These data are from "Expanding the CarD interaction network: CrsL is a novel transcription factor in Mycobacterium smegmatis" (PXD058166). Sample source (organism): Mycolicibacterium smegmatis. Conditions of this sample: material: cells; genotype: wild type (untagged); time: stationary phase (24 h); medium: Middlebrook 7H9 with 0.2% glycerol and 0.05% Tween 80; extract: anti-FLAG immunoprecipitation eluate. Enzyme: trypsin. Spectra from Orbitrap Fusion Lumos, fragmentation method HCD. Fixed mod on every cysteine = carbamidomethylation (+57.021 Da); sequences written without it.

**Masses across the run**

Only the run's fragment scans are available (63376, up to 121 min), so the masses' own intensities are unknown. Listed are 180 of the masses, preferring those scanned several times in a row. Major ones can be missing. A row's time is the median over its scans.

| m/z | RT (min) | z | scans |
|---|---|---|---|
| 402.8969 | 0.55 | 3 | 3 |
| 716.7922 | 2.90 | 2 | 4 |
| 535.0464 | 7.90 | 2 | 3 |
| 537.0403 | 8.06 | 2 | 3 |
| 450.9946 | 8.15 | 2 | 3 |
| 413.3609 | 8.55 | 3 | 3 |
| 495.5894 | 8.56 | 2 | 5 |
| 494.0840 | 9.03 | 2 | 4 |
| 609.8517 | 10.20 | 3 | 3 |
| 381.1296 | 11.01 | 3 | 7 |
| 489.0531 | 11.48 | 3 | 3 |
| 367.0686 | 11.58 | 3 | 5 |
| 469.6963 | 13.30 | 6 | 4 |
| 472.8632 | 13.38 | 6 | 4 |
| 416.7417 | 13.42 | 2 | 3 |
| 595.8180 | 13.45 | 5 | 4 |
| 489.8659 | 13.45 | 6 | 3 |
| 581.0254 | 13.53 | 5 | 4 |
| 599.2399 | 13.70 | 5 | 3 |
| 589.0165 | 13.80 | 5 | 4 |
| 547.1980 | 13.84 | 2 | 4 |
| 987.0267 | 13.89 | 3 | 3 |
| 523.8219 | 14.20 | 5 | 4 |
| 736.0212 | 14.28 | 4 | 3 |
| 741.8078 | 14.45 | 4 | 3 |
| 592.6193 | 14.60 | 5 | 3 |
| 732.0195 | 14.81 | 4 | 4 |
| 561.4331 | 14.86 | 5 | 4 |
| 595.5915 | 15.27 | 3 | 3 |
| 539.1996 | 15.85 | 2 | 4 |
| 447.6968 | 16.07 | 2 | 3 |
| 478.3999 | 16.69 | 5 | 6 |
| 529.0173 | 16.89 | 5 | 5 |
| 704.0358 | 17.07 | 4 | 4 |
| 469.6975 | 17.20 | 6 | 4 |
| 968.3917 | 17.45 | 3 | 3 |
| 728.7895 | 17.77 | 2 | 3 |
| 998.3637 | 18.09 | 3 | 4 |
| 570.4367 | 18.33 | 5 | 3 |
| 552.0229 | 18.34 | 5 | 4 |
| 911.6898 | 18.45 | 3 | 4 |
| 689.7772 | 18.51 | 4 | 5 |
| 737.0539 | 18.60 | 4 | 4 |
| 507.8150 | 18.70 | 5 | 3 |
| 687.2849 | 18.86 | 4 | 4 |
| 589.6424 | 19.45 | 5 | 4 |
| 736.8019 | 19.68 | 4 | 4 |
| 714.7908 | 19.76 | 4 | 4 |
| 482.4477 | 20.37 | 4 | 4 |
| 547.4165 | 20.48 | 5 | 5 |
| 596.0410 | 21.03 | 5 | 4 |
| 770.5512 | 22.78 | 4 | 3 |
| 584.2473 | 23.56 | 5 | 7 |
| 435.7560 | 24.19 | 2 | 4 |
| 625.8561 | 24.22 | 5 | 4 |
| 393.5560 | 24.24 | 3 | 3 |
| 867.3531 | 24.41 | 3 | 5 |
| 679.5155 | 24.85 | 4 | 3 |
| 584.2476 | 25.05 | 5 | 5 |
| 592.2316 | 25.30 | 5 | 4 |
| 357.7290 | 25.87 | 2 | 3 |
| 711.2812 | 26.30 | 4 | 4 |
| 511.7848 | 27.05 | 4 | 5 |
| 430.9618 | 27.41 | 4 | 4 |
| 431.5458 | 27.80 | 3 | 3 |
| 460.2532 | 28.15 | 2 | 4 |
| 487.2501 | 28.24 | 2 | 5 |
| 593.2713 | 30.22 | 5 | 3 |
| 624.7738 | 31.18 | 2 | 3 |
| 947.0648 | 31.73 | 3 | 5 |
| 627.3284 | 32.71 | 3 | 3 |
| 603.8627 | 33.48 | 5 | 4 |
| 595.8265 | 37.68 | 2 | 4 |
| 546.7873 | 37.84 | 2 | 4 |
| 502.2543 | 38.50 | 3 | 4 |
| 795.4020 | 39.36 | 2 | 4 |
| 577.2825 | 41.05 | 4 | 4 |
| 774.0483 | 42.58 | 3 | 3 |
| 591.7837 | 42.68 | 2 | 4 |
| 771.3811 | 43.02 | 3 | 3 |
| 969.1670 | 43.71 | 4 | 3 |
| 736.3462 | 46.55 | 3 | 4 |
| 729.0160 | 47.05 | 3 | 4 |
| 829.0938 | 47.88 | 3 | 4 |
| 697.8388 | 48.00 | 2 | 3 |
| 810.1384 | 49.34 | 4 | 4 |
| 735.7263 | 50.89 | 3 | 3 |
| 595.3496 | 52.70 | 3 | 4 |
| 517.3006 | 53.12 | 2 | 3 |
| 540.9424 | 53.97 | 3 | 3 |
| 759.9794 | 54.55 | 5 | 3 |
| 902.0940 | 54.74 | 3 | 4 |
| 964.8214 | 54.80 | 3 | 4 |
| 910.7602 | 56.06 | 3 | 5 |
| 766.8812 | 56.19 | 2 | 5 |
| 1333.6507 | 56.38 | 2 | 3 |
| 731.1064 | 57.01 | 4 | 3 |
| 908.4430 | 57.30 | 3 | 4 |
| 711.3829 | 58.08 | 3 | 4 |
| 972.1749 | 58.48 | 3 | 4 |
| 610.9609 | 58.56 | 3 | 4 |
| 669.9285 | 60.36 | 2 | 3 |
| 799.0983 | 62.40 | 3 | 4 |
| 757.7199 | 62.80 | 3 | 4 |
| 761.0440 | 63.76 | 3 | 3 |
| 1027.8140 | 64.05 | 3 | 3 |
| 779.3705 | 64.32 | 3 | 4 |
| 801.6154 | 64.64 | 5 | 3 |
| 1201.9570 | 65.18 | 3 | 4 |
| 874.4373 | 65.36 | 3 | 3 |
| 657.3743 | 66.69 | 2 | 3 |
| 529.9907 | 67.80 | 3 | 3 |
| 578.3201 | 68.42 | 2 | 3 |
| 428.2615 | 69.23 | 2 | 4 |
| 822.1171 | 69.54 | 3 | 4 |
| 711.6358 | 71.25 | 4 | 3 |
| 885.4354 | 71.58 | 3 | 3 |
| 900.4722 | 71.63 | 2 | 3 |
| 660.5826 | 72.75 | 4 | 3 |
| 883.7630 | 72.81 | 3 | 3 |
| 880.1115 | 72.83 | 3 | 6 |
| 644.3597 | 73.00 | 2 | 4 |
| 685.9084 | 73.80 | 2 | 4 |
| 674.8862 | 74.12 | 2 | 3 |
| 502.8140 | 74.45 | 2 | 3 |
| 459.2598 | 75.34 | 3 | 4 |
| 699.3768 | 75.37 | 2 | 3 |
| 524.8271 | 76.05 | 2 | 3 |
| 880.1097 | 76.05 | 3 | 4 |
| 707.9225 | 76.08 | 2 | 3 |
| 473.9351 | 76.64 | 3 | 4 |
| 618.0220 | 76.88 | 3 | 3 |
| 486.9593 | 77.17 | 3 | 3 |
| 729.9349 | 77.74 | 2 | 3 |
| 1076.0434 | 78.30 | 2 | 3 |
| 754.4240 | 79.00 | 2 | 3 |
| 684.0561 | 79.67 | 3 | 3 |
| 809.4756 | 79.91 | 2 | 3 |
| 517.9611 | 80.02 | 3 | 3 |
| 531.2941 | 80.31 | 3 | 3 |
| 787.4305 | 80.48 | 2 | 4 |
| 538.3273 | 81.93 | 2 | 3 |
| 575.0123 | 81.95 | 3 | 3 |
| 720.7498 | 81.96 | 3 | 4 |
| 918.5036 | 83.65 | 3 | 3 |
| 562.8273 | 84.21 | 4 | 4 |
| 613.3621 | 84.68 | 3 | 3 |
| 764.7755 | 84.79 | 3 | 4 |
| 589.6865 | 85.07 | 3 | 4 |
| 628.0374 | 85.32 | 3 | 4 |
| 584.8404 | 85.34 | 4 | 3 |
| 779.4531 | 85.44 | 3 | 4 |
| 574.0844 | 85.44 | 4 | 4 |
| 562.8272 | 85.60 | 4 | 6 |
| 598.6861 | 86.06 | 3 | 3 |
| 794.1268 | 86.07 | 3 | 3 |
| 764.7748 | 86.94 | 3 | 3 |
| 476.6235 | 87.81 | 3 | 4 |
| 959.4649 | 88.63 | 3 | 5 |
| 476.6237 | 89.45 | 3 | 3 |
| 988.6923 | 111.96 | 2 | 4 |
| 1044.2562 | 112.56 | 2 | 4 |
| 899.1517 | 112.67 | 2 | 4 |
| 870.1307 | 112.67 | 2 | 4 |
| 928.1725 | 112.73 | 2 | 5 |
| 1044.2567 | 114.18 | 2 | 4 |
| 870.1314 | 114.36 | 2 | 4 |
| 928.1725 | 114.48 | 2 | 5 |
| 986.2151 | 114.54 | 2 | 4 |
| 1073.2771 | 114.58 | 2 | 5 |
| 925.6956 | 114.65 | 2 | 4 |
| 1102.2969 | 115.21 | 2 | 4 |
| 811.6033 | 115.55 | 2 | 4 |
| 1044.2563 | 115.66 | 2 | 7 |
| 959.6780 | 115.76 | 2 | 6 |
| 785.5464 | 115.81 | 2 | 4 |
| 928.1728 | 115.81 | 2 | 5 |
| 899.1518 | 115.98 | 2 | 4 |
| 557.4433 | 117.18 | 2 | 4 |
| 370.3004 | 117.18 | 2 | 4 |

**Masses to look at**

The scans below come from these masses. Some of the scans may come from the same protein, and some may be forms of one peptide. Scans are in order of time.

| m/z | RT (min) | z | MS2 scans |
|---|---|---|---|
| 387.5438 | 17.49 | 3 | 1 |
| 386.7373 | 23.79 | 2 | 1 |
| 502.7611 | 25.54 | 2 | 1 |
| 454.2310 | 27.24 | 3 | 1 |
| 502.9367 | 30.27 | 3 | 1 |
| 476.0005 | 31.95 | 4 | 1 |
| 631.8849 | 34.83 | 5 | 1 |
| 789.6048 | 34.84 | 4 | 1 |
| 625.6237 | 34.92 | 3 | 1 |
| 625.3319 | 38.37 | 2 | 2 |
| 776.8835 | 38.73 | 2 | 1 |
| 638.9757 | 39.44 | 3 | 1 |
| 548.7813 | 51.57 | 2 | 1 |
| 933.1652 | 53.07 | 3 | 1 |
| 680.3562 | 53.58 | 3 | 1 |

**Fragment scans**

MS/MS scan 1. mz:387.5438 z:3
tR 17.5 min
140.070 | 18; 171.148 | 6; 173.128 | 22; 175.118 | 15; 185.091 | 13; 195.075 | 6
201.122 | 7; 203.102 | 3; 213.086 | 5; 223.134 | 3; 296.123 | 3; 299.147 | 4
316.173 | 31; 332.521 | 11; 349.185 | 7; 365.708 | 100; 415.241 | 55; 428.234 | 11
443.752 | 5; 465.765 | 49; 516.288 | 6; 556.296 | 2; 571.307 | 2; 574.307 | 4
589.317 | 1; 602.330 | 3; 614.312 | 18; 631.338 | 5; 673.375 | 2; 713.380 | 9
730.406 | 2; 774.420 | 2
Sequence: ETTVVWNRR
Probability correct: 0.99
Ion assignments:
internal TV-CO	173.13
y1+	175.12
internal TV	201.12
a2+	203.10
b2-H2O+	213.09
y3++	223.13
y4++	316.17
y5++	365.71
y6++	415.24
y3-NH3+	428.23
y7++	465.77
y8++	516.29
internal VWNR	556.30
y4-NH3+	614.31
y4+	631.34
y5-NH3+	713.38
y5+	730.41

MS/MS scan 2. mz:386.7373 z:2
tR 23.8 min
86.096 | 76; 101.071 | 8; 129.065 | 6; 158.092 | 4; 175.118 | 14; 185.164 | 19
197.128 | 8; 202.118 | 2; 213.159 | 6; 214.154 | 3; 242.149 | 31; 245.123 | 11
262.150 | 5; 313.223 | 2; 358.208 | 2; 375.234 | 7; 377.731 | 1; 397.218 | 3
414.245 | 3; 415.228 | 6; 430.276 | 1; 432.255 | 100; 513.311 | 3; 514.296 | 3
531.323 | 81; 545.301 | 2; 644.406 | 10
Sequence: GAIVGLSR
Probability correct: 0.99
Ion assignments:
imm(L/I)	86.10
a2+	101.07
b2+	129.07
y1-NH3+	158.09
y1+	175.12
internal IV-CO	185.16
internal IV	213.16
a3+	214.15
b3+	242.15
y2-NH3+	245.12
y2+	262.15
y3-NH3+	358.21
y3+	375.23
precursor-H2O++	377.73
y4-H2O+	414.25
y4-NH3+	415.23
y4+	432.26
y5-H2O+	513.31
y5-NH3+	514.30
y5+	531.32
y6+	644.41

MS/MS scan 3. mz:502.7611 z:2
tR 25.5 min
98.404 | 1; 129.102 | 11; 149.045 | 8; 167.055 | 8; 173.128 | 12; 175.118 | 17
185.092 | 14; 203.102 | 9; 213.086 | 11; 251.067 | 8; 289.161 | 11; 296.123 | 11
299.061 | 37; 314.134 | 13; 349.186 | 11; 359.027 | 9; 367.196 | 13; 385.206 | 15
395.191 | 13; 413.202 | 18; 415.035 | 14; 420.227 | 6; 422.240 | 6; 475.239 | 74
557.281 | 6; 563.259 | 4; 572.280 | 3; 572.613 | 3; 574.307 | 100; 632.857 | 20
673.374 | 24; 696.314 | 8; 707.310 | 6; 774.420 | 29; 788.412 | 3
Relative to scan 1, the neutral mass is about 156.10 Da lighter. Shared peaks include that scan's y1+. Shifted by that mass: scan 1's y4+ to 475.24 (y3+ here), y5+ to 574.31 (y4+ here).
Sequence: ETTVVWNR
Probability correct: 0.99
Ion assignments:
y1+	175.12
a2+	203.10
b2-H2O+	213.09
y2+	289.16
b3-H2O+	314.13
b4-H2O+	413.20
y3+	475.24
y4-NH3+	557.28
y4+	574.31
y5+	673.37
y6+	774.42

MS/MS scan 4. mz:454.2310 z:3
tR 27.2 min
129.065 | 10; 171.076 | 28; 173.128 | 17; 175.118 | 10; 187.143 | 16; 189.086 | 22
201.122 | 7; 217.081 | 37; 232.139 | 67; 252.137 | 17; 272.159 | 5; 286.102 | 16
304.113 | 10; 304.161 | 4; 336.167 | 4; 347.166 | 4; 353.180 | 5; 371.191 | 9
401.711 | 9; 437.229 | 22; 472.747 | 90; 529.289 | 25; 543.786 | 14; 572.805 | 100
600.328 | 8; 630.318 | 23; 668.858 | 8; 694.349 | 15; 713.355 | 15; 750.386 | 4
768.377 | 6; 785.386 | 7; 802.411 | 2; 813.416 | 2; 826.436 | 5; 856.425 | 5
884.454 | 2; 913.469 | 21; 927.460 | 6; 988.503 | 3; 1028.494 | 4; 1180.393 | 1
Sequence: TDSIAAALDRDGR
Probability correct: 0.99
Ion assignments:
internal SI-CO	173.13
y1+	175.12
a2+	189.09
internal SI	201.12
b2+	217.08
y2+	232.14
y4++	252.14
internal SIA	272.16
b3-H2O+	286.10
b3+	304.11
y3+	347.17
internal AALD	371.19
y7++	401.71
y8++	437.23
y9++	472.75
y10++	529.29
y11++	572.81
y7-NH3+	785.39
y7+	802.41
y8-NH3+	856.43
y9-NH3+	927.46

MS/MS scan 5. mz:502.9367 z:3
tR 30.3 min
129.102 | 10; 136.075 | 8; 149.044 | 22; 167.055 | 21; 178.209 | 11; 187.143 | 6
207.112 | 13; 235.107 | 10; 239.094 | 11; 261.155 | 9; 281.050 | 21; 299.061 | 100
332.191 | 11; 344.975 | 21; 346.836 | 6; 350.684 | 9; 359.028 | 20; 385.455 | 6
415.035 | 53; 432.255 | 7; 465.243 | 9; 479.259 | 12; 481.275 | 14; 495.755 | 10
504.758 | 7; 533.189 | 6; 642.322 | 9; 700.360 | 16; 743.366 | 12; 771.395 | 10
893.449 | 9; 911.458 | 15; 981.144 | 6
Sequence: EKAGLPPATYFAGGK
Probability correct: 0.99
Ion assignments:
y1-H2O+	129.10
imm(Y)	136.08
y3+	261.16
y4+	332.19
y5+	479.26
b5-H2O+	481.28
y10-H2O++	495.76
y10++	504.76
y6+	642.32
y7+	743.37
y9-H2O+	893.45
y9+	911.46

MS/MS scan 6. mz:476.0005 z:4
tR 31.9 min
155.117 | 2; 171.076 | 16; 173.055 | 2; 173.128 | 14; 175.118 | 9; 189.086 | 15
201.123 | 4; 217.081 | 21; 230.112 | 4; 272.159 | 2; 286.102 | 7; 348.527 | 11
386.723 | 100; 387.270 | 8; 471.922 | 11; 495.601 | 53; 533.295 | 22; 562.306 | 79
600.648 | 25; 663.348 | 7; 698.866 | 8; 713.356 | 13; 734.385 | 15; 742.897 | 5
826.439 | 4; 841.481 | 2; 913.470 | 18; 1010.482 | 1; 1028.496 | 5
Against scan 4, this peptide measures about 540.30 Da heavier. The peaks in common include scan 4's b2+ and y1+. Moved by the same mass, divided by the ion's charge: that scan's y9++ to 742.90 (y14++ here).
Sequence: TDSIAAALDRDGRGDVIR
Probability correct: 0.99
Ion assignments:
internal DG	173.06
internal SI-CO	173.13
y1+	175.12
a2+	189.09
internal SI	201.12
b2+	217.08
internal SIA	272.16
b3-H2O+	286.10
y9+++	348.53
y7++	386.72
y3+	387.27
y13+++	471.92
y14+++	495.60
y15+++	533.30
y16+++	562.31
y17+++	600.65
y12-NH3++	663.35
y13-NH3++	698.87
y14-NH3++	734.39
y14++	742.90

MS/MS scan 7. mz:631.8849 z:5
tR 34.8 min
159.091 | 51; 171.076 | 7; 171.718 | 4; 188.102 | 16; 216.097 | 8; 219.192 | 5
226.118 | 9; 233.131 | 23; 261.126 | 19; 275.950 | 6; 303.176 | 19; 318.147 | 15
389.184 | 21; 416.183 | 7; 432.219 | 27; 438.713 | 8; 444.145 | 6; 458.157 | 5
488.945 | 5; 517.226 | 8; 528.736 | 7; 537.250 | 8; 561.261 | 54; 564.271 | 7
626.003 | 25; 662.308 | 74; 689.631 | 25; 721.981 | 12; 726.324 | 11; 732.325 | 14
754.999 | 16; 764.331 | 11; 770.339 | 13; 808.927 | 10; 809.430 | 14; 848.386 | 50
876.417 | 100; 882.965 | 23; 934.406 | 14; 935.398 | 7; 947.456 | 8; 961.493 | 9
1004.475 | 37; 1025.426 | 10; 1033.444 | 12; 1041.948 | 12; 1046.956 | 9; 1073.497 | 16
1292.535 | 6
Sequence: NTDELRENWNESHRWDPQWTEEQR
Probability correct: 0.90
Ion assignments:
imm(W)	159.09
a2+	188.10
b2+	216.10
internal PQ	226.12
y2+	303.18
y6-NH3++	416.18
y3+	432.22
y8-NH3++	528.74
y8++	537.25
y4+	561.26
y5+	662.31
y6+	848.39
b16-NH3++	1033.44
b16++	1041.95
y8+	1073.50
Another precursor seems to contribute: M(ox)LGAPGEDGVFR (2+, m/z 632.80): b2+ 261.13, b3+ 318.15, b4+ 389.18, y8+ 876.42, y9+ 947.46, y10+ 1004.48

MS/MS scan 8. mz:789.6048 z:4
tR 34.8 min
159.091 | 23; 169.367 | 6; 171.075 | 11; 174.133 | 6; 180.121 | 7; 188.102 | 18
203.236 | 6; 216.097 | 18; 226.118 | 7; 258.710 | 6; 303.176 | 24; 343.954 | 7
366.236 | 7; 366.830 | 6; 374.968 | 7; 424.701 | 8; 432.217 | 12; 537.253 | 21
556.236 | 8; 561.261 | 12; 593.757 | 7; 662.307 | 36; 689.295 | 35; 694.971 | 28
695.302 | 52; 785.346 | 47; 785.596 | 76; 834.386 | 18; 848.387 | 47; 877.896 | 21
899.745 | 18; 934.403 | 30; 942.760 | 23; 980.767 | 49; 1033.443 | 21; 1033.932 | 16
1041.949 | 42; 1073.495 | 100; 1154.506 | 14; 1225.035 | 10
Same neutral mass as scan 7, in a different charge state and at about the same time. Shared peaks include that scan's b16++, y2+, y3+, y4+, y5+, y6+, y8+ and y8++.
Sequence: NTDELRENWNESHRWDPQWTEEQR
Probability correct: 0.90
Ion assignments:
imm(W)	159.09
a2+	188.10
b2+	216.10
internal PQ	226.12
y2+	303.18
y6++	424.70
y3+	432.22
y8++	537.25
y4+	561.26
y5+	662.31
b16+++	694.97
b16+++ isotope	695.30
precursor-NH3++++	785.35
precursor-NH3++++ isotope	785.60
y12++	834.39
y6+	848.39
y13++	877.90
y22+++	980.77
b16-NH3++	1033.44
b16++	1041.95
y8+	1073.50
b18++	1154.51

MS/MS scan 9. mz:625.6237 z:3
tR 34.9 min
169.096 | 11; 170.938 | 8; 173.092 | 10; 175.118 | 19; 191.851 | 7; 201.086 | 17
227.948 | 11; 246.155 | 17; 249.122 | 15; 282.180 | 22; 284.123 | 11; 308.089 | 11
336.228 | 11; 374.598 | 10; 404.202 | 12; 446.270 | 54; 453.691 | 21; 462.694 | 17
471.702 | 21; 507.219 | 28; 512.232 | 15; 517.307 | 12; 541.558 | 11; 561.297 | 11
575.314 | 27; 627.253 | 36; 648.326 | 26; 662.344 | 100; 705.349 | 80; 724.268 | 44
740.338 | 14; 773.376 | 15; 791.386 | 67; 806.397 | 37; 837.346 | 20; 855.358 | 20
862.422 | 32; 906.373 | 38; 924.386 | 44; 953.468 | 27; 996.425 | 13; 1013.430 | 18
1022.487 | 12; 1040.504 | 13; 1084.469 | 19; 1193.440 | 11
Sequence: DQM(ox)HVIDSAAESESLAR
Probability correct: 0.99
Ion assignments:
internal AE-CO	173.09
y1+	175.12
internal AE	201.09
y2+	246.16
y4+	446.27
b8-H2O++	462.69
b8++	471.70
b9++	507.22
y5+	575.31
b5+	627.25
y6+	662.34
b6+	740.34
y7-H2O+	773.38
y7+	791.39
b7-H2O+	837.35
b7+	855.36
y8+	862.42
b8-H2O+	924.39
b9+	1013.43
b10+	1084.47

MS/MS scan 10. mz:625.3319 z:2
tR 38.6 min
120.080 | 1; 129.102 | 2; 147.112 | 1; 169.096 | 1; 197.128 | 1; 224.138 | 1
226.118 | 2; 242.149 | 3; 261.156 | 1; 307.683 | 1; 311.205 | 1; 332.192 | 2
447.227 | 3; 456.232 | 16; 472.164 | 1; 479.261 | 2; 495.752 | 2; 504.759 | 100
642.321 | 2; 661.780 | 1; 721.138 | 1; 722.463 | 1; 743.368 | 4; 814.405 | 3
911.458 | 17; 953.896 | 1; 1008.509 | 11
Compared with scan 5, this peptide measures about 257.14 Da lighter. Recurring here: scan 5's y3+, y4+, y5+, y6+, y7+, y9+ and y10++.
Sequence: AGLPPATYFAGGK
Probability correct: 0.99
Ion assignments:
imm(F)	120.08
y1-H2O+	129.10
y1+	147.11
internal PA	169.10
b3-H2O+	224.14
b3+	242.15
y3+	261.16
y4+	332.19
y9-H2O++	447.23
y9++	456.23
y5+	479.26
y10-H2O++	495.75
y10++	504.76
y6+	642.32
y7+	743.37
y8+	814.41
y9+	911.46
y10+	1008.51

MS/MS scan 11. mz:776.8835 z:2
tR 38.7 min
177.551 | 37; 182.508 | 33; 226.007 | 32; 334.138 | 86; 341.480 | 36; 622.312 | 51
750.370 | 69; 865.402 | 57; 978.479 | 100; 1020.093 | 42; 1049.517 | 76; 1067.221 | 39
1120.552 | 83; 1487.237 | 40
Sequence: ADFVAAIDQGTTSTR
Probability correct: 0.99
Ion assignments:
b3+	334.14
y6+	622.31
y7+	750.37
y8+	865.40
y9+	978.48
y10+	1049.52
y11+	1120.55

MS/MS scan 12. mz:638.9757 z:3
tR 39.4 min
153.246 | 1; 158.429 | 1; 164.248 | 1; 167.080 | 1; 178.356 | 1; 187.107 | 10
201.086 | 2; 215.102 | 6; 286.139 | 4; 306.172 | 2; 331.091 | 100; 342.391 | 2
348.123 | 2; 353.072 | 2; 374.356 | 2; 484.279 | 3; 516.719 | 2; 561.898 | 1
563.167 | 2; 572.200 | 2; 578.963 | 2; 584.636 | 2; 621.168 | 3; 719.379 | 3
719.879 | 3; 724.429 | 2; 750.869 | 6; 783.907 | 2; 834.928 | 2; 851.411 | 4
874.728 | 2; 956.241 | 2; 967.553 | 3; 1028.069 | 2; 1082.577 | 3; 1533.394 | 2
Sequence: DVAEAM(ox)EADSGVHLDVLK
Probability correct: 0.90
Ion assignments:
a2+	187.11
b2+	215.10
b3+	286.14
y9++	484.28
y6+	724.43
y14++	750.87
y9+	967.55
y10+	1082.58

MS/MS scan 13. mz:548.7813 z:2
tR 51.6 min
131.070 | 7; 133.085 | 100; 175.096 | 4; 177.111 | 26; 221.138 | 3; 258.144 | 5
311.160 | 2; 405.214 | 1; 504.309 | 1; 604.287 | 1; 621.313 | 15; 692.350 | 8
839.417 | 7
Sequence: SGLFAPYWR
Probability correct: 0.90
Ion assignments:
b3+	258.14
y4++	311.16
b4+	405.21
y4-NH3+	604.29
y4+	621.31
y5+	692.35
y6+	839.42

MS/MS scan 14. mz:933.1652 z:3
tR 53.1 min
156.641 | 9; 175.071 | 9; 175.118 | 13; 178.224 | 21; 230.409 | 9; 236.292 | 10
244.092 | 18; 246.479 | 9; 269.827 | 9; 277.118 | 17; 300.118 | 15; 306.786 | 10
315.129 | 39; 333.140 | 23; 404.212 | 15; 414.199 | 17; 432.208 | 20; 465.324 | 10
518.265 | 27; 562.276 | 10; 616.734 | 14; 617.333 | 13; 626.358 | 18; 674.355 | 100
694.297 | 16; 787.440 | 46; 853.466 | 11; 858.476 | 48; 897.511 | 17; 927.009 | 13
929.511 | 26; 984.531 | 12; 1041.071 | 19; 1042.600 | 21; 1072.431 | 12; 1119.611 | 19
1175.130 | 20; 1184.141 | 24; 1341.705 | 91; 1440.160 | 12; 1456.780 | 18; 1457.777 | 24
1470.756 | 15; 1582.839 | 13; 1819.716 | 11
Sequence: SSSAVQSALNAAKLQPSDLAALGVTNQR
Probability correct: 0.99
Ion assignments:
b2+	175.07
y1+	175.12
b3-H2O+	244.09
internal PSD	300.12
b4-H2O+	315.13
b4+	333.14
a5+	404.21
b5-H2O+	414.20
b5+	432.21
y4+	518.27
y5+	617.33
y6+	674.36
y7+	787.44
y8+	858.48
y18++	927.01
y9+	929.51
y10+	1042.60
y22++	1119.61
y23-NH3++	1175.13
y13+	1341.71
b15+	1456.78
b15+ isotope	1457.78
y15+	1582.84

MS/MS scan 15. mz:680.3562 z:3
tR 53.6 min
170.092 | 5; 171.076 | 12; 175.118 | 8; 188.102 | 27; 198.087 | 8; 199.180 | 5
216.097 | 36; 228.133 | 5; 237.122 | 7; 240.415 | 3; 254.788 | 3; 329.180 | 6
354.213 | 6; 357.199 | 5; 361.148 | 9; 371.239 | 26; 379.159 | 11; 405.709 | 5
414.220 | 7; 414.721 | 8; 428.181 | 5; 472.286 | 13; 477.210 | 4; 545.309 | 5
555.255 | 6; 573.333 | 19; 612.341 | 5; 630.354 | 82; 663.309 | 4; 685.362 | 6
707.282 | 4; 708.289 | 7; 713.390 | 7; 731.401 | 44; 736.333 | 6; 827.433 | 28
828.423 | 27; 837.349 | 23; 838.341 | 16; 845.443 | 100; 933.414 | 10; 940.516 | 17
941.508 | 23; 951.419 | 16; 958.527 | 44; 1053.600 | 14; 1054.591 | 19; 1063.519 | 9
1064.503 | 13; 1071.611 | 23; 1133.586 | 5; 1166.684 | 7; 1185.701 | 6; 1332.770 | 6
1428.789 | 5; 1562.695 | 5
Sequence: NTYGTGNFLLLNTGTTPVR
Probability correct: 0.99
Ion assignments:
y1+	175.12
a2+	188.10
b2-H2O+	198.09
b2+	216.10
y4-NH3++	228.13
internal LNT	329.18
y3-NH3+	354.21
y7-H2O++	357.20
b3-H2O+	361.15
y3+	371.24
b3+	379.16
y8-H2O++	414.22
y4+	472.29
y5+	573.33
y6-H2O+	612.34
y6+	630.35
b7+	708.29
y7-H2O+	713.39
y7+	731.40
y8-H2O+	827.43
y8-NH3+	828.42
b8-H2O+	837.35
b8-NH3+	838.34
y8+	845.44
y9-H2O+	940.52
y9-NH3+	941.51
b9-NH3+	951.42
y9+	958.53
y10-H2O+	1053.60
y10-NH3+	1054.59
b10-H2O+	1063.52
b10-NH3+	1064.50
y10+	1071.61
y11-H2O+	1166.68
y13-NH3+	1428.79

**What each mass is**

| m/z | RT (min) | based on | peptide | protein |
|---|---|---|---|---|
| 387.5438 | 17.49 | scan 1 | ETTVVWNRR | glpK |
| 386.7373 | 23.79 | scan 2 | GAIVGLSR | glpK |
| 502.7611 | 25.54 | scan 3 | ETTVVWNR | glpK |
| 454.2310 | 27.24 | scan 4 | TDSIAAALDRDGR | glpK |
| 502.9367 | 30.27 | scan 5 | EKAGLPPATYFAGGK | glpK |
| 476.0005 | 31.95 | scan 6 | TDSIAAALDRDGRGDVIR | glpK |
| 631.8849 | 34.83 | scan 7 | NTDELRENWNESHRWDPQWTEEQR | glpK |
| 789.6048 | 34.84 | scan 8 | NTDELRENWNESHRWDPQWTEEQR | glpK |
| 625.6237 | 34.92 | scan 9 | DQM(ox)HVIDSAAESESLAR | glpK |
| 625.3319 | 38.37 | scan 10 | AGLPPATYFAGGK | glpK |
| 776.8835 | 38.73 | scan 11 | ADFVAAIDQGTTSTR | a variant or close relative of glpK |
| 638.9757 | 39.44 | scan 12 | DVAEAM(ox)EADSGVHLDVLK | glpK |
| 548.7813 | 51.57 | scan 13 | SGLFAPYWR | glpK |
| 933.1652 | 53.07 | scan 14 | SSSAVQSALNAAKLQPSDLAALGVTNQR | glpK |
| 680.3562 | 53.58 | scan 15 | NTYGTGNFLLLNTGTTPVR | glpK |

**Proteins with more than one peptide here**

- Scans 1, 2, 3, 4, 5, 6, 7, 8, 9, 10, 11, 12, 13, 14 and 15: 14 peptides of Glycerol kinase (glpK, I7FVN6) or of its close relatives.